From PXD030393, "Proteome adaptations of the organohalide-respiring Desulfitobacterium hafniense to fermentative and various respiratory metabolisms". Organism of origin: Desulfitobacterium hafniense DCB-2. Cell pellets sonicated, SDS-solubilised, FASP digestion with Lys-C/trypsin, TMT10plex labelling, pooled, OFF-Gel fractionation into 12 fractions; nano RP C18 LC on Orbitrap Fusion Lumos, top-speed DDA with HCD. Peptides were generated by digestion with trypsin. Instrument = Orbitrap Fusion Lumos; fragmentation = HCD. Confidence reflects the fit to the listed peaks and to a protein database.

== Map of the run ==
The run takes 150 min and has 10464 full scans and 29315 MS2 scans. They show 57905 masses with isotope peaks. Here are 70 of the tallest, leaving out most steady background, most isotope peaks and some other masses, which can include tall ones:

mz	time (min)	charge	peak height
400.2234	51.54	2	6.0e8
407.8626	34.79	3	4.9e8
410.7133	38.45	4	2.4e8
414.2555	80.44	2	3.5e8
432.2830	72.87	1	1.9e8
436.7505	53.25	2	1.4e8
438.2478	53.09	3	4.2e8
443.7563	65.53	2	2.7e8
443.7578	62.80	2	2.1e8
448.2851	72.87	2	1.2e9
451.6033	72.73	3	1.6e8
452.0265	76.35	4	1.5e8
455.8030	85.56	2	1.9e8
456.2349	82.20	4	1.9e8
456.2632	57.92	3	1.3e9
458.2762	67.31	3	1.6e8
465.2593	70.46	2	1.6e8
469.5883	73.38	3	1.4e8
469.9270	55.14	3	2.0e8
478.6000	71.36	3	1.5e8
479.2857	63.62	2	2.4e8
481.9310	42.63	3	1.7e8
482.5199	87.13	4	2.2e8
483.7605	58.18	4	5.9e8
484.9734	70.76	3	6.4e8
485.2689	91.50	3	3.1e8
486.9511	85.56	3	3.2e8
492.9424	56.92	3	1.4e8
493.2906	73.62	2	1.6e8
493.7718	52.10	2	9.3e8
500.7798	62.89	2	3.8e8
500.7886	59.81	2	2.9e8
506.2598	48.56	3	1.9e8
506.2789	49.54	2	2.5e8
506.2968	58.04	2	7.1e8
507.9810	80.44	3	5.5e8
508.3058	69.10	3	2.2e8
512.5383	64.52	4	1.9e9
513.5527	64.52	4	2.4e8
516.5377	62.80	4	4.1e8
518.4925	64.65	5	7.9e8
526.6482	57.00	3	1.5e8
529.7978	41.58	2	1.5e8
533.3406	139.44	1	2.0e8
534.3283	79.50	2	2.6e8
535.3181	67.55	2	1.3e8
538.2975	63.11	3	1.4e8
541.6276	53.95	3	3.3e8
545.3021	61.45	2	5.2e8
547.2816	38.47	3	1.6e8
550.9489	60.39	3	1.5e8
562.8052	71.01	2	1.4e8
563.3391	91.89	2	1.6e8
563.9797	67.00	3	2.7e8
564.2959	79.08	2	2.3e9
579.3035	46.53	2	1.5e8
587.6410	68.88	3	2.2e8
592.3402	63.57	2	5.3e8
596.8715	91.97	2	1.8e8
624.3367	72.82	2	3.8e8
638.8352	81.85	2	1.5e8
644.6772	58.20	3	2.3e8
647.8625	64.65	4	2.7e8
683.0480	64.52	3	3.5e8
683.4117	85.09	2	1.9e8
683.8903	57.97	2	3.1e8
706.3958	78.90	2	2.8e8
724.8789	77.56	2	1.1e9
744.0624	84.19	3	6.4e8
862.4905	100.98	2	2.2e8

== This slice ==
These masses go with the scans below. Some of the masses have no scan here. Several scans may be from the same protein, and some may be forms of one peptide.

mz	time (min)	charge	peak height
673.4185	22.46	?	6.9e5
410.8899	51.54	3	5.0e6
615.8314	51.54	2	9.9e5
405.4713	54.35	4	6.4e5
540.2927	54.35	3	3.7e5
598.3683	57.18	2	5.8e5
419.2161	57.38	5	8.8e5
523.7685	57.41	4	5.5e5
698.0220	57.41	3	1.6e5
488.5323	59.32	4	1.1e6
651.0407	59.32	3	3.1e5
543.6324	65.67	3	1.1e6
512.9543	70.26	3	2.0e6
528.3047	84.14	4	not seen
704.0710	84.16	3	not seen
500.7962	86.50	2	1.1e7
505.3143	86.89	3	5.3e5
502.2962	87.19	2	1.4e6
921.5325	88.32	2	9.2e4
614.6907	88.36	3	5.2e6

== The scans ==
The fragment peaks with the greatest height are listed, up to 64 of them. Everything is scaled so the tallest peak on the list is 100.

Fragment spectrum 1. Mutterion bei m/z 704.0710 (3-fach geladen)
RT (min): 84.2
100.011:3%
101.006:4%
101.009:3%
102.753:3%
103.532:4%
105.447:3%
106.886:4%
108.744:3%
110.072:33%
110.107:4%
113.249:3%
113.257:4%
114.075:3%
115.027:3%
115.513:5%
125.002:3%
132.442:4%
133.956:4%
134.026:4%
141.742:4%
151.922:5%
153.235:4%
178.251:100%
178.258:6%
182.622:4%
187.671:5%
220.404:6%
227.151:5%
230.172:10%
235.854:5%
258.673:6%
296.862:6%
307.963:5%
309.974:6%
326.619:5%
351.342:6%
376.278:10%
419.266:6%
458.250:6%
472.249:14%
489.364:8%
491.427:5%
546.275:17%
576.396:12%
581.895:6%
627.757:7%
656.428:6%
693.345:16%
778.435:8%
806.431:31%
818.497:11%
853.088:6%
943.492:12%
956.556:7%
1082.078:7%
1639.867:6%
Candidates, best first:
* [+229.1629]-SNDFLHLVHNQSLK[+229.1629]: very strong, 99%
Matched peaks:
110.072: immonium H
230.172: intact tag
376.278: y1
472.249: b6++
489.364: y2
546.275: b3
576.396: y3
693.345: b4
778.435: a5
806.431: b5
818.497: y5
943.492: b6

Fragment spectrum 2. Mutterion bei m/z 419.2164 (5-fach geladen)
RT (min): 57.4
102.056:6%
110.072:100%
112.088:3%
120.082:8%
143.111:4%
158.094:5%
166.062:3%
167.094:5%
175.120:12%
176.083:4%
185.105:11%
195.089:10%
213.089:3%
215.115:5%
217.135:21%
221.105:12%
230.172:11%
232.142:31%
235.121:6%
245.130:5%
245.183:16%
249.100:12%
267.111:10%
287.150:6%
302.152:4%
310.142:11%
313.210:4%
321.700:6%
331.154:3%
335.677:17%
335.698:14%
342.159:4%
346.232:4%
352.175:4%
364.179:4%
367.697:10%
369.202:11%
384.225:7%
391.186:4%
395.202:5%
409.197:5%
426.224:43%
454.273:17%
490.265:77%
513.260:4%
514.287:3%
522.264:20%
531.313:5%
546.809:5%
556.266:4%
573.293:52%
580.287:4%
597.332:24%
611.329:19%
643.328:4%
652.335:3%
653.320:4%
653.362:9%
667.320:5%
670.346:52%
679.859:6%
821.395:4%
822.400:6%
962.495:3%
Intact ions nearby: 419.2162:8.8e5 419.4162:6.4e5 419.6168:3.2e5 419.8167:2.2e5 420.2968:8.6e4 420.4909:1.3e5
Candidates, best first:
* [+229.1629]-M[+15.9949]SNRPPDIEHPFGHGR: very strong, 99%
Matched peaks:
102.056: immonium E
110.072: immonium H
112.088: immonium R-NH3
120.082: immonium F
158.094: y1-NH3
167.094: internal GH-CO
175.120: y1
185.105: y3++
195.089: internal GH
213.089: internal PD
215.115: y2-NH3
217.135: internal PF-CO
230.172: intact tag
232.142: y2
235.121: internal HP
245.130: internal PF
249.100: internal EH-H2O
267.111: internal EH
287.150: y5++
302.152: internal PFG
310.142: internal PPD
335.677: y6++
342.159: internal FGH
352.175: y3-NH3
367.697: b4++
369.202: y3
409.197: y4-NH3
426.224: y4
513.260: b7-H2O++
514.287: b3-CH4SO
522.264: b7++
556.266: y5-NH3
573.293: y5
643.328: b9++
653.320: y6-NH3
670.346: y6

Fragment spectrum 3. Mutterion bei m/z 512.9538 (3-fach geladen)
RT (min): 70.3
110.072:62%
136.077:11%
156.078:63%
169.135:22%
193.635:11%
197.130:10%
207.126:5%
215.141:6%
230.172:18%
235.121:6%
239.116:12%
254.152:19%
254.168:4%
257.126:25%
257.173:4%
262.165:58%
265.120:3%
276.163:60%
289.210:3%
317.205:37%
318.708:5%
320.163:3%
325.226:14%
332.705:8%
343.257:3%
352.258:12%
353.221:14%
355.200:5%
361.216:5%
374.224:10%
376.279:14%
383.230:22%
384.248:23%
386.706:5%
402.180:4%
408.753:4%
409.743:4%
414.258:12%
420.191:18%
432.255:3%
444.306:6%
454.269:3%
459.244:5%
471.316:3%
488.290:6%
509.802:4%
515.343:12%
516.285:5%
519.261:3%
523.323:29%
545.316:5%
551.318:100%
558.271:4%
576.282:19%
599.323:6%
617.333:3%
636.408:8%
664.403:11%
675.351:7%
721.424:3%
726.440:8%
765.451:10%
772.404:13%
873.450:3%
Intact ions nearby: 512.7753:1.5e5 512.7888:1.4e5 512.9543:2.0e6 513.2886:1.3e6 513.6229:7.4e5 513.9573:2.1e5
Candidates, best first:
* [+229.1629]-SPHITPVGVYTH: very strong, 99%
Matched peaks:
110.072: immonium H
136.077: immonium Y
156.078: y1
169.135: internal PV-CO
197.130: internal PV
207.126: internal PH-CO
215.141: internal IT
230.172: intact tag
235.121: internal PH
239.116: y2-H2O
254.152: internal PVG
257.126: y2
265.120: internal YT
276.163: b3++
289.210: a1
317.205: b1
320.163: internal GVY
332.705: b4++
353.221: internal PVGV
355.200: internal TPVG
374.224: b5-H2O++
383.230: b5++
386.706: y7++
402.180: y3-H2O
414.258: b2
420.191: y3
509.802: b8++
516.285: internal PVGVY
519.261: y4
523.323: a3
551.318: b3
558.271: y5-H2O
576.282: y5
617.333: internal PVGVYT
636.408: a4
664.403: b4
675.351: y6
765.451: b5
772.404: y7
873.450: y8

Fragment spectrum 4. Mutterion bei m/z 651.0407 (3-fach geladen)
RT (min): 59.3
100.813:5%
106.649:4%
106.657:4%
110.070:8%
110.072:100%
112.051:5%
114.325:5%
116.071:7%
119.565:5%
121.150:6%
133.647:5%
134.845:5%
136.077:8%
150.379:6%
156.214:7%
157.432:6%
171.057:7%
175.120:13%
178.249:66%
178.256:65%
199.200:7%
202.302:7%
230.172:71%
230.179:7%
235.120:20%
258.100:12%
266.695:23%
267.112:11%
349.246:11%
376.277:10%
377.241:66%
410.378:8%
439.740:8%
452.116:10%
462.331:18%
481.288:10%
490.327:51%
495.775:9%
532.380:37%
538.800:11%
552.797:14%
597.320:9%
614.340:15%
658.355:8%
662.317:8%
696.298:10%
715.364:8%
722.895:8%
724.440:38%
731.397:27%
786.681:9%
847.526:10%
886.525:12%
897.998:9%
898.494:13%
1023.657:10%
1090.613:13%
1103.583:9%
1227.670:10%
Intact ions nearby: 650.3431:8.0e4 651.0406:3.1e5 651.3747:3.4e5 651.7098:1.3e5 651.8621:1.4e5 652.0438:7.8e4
Candidates, best first:
* [+229.1629]-FIPHHENISDK[+229.1629]R: very strong, 99%
Matched peaks:
110.072: immonium H
175.120: y1
230.172: intact tag
235.120: internal PH
266.695: y2++
267.112: internal HE
349.246: a1
377.241: b1
462.331: a2
481.288: y6++
490.327: b2
495.775: b6++
532.380: y2
552.797: b7++
614.340: y8++
724.440: b4
731.397: y10++
847.526: y5
1090.613: y7
1227.670: y8

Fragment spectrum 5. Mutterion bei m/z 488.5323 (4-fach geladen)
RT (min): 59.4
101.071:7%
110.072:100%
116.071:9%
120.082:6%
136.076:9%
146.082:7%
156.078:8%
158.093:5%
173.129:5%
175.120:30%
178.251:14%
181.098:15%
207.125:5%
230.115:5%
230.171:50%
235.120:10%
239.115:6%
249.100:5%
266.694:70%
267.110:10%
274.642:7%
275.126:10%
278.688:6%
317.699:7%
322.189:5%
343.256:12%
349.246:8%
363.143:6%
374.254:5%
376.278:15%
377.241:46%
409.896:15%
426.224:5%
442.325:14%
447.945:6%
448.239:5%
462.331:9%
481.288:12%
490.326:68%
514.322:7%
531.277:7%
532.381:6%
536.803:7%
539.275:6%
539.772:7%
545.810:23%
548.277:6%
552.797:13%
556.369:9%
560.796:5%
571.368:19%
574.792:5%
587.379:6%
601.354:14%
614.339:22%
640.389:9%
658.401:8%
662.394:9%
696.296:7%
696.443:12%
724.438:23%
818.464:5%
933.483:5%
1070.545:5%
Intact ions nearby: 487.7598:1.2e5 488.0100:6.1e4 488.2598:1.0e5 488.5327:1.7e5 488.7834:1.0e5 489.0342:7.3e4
Same neutral mass as scan 4, at another charge and at about the same time. Recurring here: scan 4's b2, b4, b7++, y1, y2, y2++, y6++ and y8++.
Candidates, best first:
* [+229.1629]-FIPHHENISDK[+229.1629]R: very strong, 99%
Matched peaks:
110.072: immonium H
120.082: immonium F
158.093: y1-NH3
175.120: y1
207.125: internal PH-CO
230.171: intact tag
235.120: internal PH
239.115: internal HE-CO
249.100: internal HE-H2O
266.694: y2++
267.110: internal HE
275.126: internal HH
349.246: a1
377.241: b1
409.896: y8+++
462.331: a2
481.288: y6++
490.326: b2
532.381: y2
536.803: y7-H2O++
545.810: y7++
552.797: b7++
587.379: b3
614.339: y8++
696.443: a4
724.438: b4

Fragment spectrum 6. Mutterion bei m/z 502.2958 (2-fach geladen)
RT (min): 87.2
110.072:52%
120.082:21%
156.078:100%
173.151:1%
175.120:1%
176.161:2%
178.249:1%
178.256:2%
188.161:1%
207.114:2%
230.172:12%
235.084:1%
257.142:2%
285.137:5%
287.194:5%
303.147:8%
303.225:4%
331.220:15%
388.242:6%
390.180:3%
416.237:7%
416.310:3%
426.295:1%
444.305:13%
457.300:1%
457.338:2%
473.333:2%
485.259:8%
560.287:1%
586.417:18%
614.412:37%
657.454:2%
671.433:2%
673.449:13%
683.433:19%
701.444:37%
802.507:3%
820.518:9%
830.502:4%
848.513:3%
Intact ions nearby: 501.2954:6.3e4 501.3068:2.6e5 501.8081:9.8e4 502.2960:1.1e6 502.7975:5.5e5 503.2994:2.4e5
Candidates, best first:
* [+229.1629]-TLGLSFH: strong, 95%
Matched peaks:
110.072: immonium H
120.082: immonium F
156.078: y1
230.172: intact tag
285.137: y2-H2O
303.147: y2
303.225: a1
331.220: b1
390.180: y3
416.310: a2
426.295: b2-H2O
444.305: b2
473.333: a3
485.259: y4-H2O
560.287: y5
586.417: a4
614.412: b4
673.449: a5
683.433: b5-H2O
701.444: b5
820.518: a6
830.502: b6-H2O
848.513: b6

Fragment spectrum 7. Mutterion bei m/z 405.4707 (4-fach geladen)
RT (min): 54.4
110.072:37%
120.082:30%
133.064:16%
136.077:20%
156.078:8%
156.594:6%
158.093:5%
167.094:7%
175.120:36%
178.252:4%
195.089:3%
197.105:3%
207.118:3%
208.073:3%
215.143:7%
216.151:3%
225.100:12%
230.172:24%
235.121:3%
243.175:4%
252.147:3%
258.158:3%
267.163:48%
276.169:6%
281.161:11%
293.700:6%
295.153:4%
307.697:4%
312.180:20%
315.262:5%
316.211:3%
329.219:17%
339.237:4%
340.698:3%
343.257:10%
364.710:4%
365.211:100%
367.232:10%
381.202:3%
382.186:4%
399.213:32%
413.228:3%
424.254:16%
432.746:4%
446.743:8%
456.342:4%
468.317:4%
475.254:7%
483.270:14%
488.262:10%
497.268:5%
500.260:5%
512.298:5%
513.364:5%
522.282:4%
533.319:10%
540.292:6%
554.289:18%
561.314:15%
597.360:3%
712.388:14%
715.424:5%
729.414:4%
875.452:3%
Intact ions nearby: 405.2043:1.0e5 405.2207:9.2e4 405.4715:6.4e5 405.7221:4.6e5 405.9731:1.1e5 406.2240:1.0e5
Candidates, best first:
* [+229.1629]-VREDYTNLSHR: very strong, 99%
Matched peaks:
110.072: immonium H
136.077: immonium Y
156.594: y2++
158.093: y1-NH3
175.120: y1
197.105: internal SH-CO
225.100: internal SH
230.172: intact tag
243.175: b2++
295.153: y2-NH3
307.697: b3++
312.180: y2
365.211: b4++
381.202: y3-H2O
382.186: y3-NH3
399.213: y3
446.743: b5++
468.317: b2-NH3
488.262: b6-H2O++
497.268: b6++
512.298: y4
540.292: precursor+++
554.289: b7++
597.360: b3-NH3
712.388: b4-NH3
729.414: b4
875.452: b5-NH3

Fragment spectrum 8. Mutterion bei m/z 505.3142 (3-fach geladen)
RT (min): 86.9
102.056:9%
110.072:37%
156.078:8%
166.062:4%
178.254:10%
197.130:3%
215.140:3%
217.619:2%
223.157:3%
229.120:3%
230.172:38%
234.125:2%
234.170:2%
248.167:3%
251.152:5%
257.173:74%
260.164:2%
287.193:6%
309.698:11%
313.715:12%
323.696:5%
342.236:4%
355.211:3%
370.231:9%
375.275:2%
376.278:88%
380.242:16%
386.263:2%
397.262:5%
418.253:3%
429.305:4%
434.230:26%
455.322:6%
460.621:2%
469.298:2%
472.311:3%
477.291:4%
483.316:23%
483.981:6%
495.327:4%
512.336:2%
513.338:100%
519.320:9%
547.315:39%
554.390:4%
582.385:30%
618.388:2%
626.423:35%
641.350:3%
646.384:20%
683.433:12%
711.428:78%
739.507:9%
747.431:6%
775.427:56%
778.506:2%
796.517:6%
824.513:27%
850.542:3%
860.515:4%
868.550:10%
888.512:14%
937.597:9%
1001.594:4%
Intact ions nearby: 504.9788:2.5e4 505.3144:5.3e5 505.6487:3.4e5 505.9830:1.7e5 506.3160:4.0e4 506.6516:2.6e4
Candidates, best first:
* [+229.1629]-GM[+15.9949]LVEILHK[+229.1629]: very strong, 99%
Matched peaks:
102.056: immonium E
110.072: immonium H
223.157: internal LH-CO
229.120: internal VE
230.172: intact tag
251.152: internal LH
257.173: y2++
287.193: b1
313.715: y3++
370.231: b2-CH4SO
376.278: y1
434.230: b2
483.316: b3-CH4SO
483.981: precursor-CH4SO+++
495.327: y2-H2O
513.338: y2
519.320: a3
547.315: b3
582.385: b4-CH4SO
618.388: a4
626.423: y3
646.384: b4
711.428: b5-CH4SO
739.507: y4
747.431: a5
775.427: b5
824.513: b6-CH4SO
850.542: y5-H2O
860.515: a6
868.550: y5
888.512: b6
937.597: b7-CH4SO
1001.594: b7

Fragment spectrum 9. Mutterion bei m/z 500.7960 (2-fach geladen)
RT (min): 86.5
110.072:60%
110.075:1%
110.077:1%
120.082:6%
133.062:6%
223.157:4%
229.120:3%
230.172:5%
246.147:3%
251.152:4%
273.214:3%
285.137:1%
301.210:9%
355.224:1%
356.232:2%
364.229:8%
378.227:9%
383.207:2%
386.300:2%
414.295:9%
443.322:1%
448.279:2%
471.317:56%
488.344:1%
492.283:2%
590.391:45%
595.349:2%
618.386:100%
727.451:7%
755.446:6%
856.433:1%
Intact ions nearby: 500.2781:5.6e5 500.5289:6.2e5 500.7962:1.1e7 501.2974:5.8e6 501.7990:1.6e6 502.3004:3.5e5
Candidates, best first:
* [+229.1629]-ALGFHLN: very strong, 99%
Matched peaks:
110.072: immonium H
120.082: immonium F
133.062: y1
223.157: internal HL-CO
229.120: y2-NH3
230.172: intact tag
246.147: y2
251.152: internal HL
273.214: a1
285.137: internal FH
301.210: b1
378.227: b5++
383.207: y3
386.300: a2
414.295: b2
443.322: a3
471.317: b3
492.283: precursor-NH3++
590.391: a4
618.386: b4
727.451: a5
755.446: b5

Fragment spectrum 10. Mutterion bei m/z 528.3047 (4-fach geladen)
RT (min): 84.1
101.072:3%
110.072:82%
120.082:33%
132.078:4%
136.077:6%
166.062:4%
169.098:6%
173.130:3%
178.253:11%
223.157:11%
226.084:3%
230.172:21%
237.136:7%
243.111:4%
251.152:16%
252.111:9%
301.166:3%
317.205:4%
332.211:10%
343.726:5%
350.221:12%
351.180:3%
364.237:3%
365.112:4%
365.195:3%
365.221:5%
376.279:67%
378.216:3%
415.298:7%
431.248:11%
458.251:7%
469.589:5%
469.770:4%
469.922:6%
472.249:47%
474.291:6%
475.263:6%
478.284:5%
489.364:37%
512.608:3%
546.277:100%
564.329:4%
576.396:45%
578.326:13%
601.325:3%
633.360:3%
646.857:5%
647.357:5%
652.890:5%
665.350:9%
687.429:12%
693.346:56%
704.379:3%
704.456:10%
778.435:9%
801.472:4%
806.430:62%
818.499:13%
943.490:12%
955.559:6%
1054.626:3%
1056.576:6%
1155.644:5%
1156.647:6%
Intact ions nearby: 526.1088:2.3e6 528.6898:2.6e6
The same neutral mass as scan 1, at another charge and at about the same time. The peaks in common include scan 1's b4, b5, b6, b6++, y1, y2, y3 and y5.
Candidates, best first:
* [+229.1629]-SNDFLHLVHNQSLK[+229.1629]: very strong, 99%
Matched peaks:
101.072: immonium Q
110.072: immonium H
120.082: immonium F
223.157: internal LH-CO
230.172: intact tag
237.136: internal VH
243.111: internal NQ
251.152: internal LH
252.111: internal HN
317.205: b1
343.726: y4-H2O++
350.221: internal HLV
351.180: internal VHN
364.237: internal LHL
376.279: y1
431.248: b2
469.589: b10+++
469.770: y6-NH3++
469.922: b10+++ iso1
472.249: b6++
478.284: y6++
489.364: y2
546.277: b3
576.396: y3
578.326: b8++
646.857: b9++
647.357: b9++ iso1
652.890: y9++
665.350: a4
687.429: y4-NH3
693.346: b4
704.456: y4
778.435: a5
801.472: y5-NH3
806.430: b5
818.499: y5
943.490: b6
955.559: y6
1054.626: y7
1056.576: b7
1155.644: b8
1156.647: b8 iso1

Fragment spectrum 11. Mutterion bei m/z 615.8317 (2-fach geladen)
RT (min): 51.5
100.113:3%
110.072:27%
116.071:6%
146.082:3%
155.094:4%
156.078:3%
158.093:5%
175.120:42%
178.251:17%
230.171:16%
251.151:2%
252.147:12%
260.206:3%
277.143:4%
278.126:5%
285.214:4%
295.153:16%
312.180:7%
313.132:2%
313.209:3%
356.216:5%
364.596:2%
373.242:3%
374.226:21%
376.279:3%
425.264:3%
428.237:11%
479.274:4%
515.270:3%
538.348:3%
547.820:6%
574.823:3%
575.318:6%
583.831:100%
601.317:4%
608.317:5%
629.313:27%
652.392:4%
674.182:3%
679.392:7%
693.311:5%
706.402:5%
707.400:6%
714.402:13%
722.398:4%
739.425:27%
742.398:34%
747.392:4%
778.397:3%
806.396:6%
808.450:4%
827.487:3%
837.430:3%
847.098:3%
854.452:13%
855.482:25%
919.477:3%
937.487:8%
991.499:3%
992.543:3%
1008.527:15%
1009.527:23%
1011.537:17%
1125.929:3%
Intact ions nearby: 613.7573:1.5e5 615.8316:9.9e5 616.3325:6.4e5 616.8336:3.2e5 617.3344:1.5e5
Candidates, best first:
* [+229.1629]-M[+15.9949]DSNLIHR: very strong, 99%
Matched peaks:
110.072: immonium H
158.093: y1-NH3
175.120: y1
230.171: intact tag
295.153: y2-NH3
312.180: y2
425.264: y3
428.237: b2-CH4SO
515.270: b3-CH4SO
538.348: y4
583.831: precursor-CH4SO++
629.313: b4-CH4SO
652.392: y5
693.311: b4
722.398: y6-NH3
739.425: y6
742.398: b5-CH4SO
778.397: a5
806.396: b5
837.430: y7-NH3
854.452: y7
855.482: b6-CH4SO
919.477: b6
992.543: b7-CH4SO

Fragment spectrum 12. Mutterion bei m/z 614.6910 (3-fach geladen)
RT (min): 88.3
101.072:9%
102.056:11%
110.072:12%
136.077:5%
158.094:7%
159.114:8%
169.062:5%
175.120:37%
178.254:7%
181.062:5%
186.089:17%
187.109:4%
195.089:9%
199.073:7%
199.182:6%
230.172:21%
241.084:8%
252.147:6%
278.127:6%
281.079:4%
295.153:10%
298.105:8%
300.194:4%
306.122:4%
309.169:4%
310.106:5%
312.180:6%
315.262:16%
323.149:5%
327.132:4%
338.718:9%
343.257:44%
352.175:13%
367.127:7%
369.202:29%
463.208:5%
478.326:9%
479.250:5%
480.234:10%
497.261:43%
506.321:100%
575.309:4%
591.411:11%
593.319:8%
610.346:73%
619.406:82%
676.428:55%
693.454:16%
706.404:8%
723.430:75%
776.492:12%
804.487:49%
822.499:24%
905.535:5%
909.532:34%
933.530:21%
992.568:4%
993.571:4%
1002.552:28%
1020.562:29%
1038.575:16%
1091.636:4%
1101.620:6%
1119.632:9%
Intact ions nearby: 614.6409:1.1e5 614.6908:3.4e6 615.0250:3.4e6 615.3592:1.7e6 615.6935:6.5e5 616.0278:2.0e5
Candidates, best first:
* [+229.1629]-IYIGQESVILQGHR: very strong, 99%
Matched peaks:
101.072: immonium Q
102.056: immonium E
110.072: immonium H
136.077: immonium Y
158.094: y1-NH3
159.114: internal SV-CO
175.120: y1
186.089: internal GQ
187.109: internal SV
195.089: internal GH
230.172: intact tag
295.153: y2-NH3
300.194: internal SVI
312.180: y2
315.262: a1
323.149: internal QGH
343.257: b1
352.175: y3-NH3
369.202: y3
478.326: a2
479.250: y4-H2O
480.234: y4-NH3
497.261: y4
506.321: b2
575.309: y10-NH3++
591.411: a3
593.319: y5-NH3
610.346: y5
619.406: b3
676.428: b4
706.404: y6-NH3
723.430: y6
776.492: a5
804.487: b5
822.499: y7
905.535: a6
909.532: y8
933.530: b6
992.568: a7
993.571: a7 iso1
1002.552: b7-H2O
1020.562: b7
1038.575: y9
1091.636: a8
1101.620: b8-H2O
1119.632: b8

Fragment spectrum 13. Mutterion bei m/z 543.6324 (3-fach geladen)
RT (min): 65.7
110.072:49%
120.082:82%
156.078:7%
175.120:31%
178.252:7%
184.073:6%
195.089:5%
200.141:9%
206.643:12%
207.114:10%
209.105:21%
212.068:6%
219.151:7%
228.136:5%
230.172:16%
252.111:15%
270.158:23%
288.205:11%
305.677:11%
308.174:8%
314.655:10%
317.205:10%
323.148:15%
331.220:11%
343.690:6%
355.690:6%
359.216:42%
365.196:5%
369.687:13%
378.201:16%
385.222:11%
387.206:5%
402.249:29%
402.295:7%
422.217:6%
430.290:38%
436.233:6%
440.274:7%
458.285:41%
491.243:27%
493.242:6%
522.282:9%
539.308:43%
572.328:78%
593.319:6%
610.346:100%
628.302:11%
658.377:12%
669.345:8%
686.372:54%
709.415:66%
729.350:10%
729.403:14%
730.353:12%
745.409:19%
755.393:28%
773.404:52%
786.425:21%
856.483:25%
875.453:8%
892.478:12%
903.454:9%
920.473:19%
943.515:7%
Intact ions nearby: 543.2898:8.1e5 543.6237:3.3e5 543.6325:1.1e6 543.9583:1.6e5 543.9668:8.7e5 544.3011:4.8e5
Candidates, best first:
* [+229.1629]-EVNNSFVAHNIR: very strong, 99%
Matched peaks:
110.072: immonium H
120.082: immonium F
175.120: y1
200.141: internal NI-CO
209.105: internal AH
228.136: internal NI
230.172: intact tag
252.111: internal HN
270.158: y4++
288.205: y2
305.677: y5++
308.174: internal VAH
323.148: internal AHN
331.220: a1
359.216: b1
365.196: internal HNI
385.222: y3-NH3
402.249: y3
422.217: internal VAHN
430.290: a2
436.233: internal AHNI
440.274: b2-H2O
458.285: b2
522.282: y4-NH3
539.308: y4
572.328: b3
593.319: y5-NH3
610.346: y5
658.377: a4
669.345: b4-NH3
686.372: b4
709.415: y6
745.409: a5
755.393: b5-H2O
773.404: b5
856.483: y7
892.478: a6
903.454: b6-NH3
920.473: b6
943.515: y8

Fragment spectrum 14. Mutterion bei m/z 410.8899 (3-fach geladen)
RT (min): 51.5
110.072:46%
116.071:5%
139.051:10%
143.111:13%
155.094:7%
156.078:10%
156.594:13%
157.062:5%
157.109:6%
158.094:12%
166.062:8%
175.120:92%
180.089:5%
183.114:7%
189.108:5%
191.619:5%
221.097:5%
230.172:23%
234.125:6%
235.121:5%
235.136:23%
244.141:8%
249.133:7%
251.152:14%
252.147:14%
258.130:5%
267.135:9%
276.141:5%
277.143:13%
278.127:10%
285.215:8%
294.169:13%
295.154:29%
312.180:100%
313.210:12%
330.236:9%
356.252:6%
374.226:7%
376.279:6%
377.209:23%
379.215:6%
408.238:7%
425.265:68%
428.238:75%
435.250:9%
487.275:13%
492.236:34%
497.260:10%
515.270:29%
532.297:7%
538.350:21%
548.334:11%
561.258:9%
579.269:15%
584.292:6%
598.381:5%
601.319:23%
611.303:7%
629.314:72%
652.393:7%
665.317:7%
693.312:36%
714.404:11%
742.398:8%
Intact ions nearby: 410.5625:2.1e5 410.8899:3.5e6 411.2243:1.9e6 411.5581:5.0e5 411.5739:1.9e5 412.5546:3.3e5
The same neutral mass as scan 11, in a different charge state and at about the same time. Shared peaks include that scan's b4, y1, y2, y3, y4 and y5.
Candidates, best first:
* [+229.1629]-M[+15.9949]DSNLIHR: very strong, 99%
Matched peaks:
110.072: immonium H
156.594: y2++
157.109: y1-H2O
158.094: y1-NH3
175.120: y1
230.172: intact tag
251.152: internal IH
294.169: y2-H2O
295.154: y2-NH3
312.180: y2
377.209: b1
408.238: y3-NH3
425.265: y3
428.238: b2-CH4SO
492.236: b2
515.270: b3-CH4SO
538.350: y4
561.258: b3-H2O
579.269: b3
629.314: b4-CH4SO
652.393: y5
665.317: a4
693.312: b4
742.398: b5-CH4SO

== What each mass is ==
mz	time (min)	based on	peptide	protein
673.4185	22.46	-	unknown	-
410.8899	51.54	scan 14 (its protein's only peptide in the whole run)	[+229.1629]-M[+15.9949]DSNLIHR	Transcriptional regulator, TetR family (B8FWP5) (rests on one peptide)
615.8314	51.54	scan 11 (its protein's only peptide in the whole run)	[+229.1629]-M[+15.9949]DSNLIHR	Transcriptional regulator, TetR family (B8FWP5) (rests on one peptide)
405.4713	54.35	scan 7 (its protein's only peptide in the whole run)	[+229.1629]-VREDYTNLSHR	Uncharacterized protein (B8G157) (rests on one peptide)
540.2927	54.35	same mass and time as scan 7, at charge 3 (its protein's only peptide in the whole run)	[+229.1629]-VREDYTNLSHR	Uncharacterized protein (B8G157) (rests on one peptide)
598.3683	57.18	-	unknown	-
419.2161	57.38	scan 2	[+229.1629]-M[+15.9949]SNRPPDIEHPFGHGR	Cation diffusion facilitator family transporter (B8FTH6)
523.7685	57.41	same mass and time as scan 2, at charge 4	[+229.1629]-M[+15.9949]SNRPPDIEHPFGHGR	Cation diffusion facilitator family transporter (B8FTH6)
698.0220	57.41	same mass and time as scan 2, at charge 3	[+229.1629]-M[+15.9949]SNRPPDIEHPFGHGR	Cation diffusion facilitator family transporter (B8FTH6)
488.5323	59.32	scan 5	[+229.1629]-FIPHHENISDK[+229.1629]R	Cation diffusion facilitator family transporter (B8FTH6)
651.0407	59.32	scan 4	[+229.1629]-FIPHHENISDK[+229.1629]R	Cation diffusion facilitator family transporter (B8FTH6)
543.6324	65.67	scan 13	[+229.1629]-EVNNSFVAHNIR	Cation diffusion facilitator family transporter (B8FTH6)
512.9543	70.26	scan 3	[+229.1629]-SPHITPVGVYTH	Alanine racemase (B8FZ85)
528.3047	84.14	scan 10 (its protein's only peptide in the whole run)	[+229.1629]-SNDFLHLVHNQSLK[+229.1629]	ABC transporter related (B8FUJ6) (rests on one peptide)
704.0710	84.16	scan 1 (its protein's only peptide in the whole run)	[+229.1629]-SNDFLHLVHNQSLK[+229.1629]	ABC transporter related (B8FUJ6) (rests on one peptide)
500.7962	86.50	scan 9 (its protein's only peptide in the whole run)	[+229.1629]-ALGFHLN	Metalloenzyme domain protein (B8G0M7) (rests on one peptide)
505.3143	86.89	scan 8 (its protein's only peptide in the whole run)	[+229.1629]-GM[+15.9949]LVEILHK[+229.1629]	Stage 0 sporulation protein A homolog (B8FS97) (rests on one peptide)
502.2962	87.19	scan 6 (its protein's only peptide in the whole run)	[+229.1629]-TLGLSFH	ABC transporter, CydDC cysteine exporter (CydDC-E) family, permease/ATP-binding protein CydD (B8G250) (rests on one peptide)
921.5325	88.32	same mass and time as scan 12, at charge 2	[+229.1629]-IYIGQESVILQGHR	Alanine racemase (B8FZ85)
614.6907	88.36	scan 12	[+229.1629]-IYIGQESVILQGHR	Alanine racemase (B8FZ85)

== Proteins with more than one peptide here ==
- Scans 2, 4, 5 and 13: 3 peptides of Cation diffusion facilitator family transporter (Dhaf_2381, B8FTH6). These scans cover residues 9-20, 79-94 and 324-335 of its 388 residues.
- Scans 3 and 12: 2 peptides of Alanine racemase (Dhaf_4842, B8FZ85). These scans cover residues 151-162 and 313-326 of its 394 residues.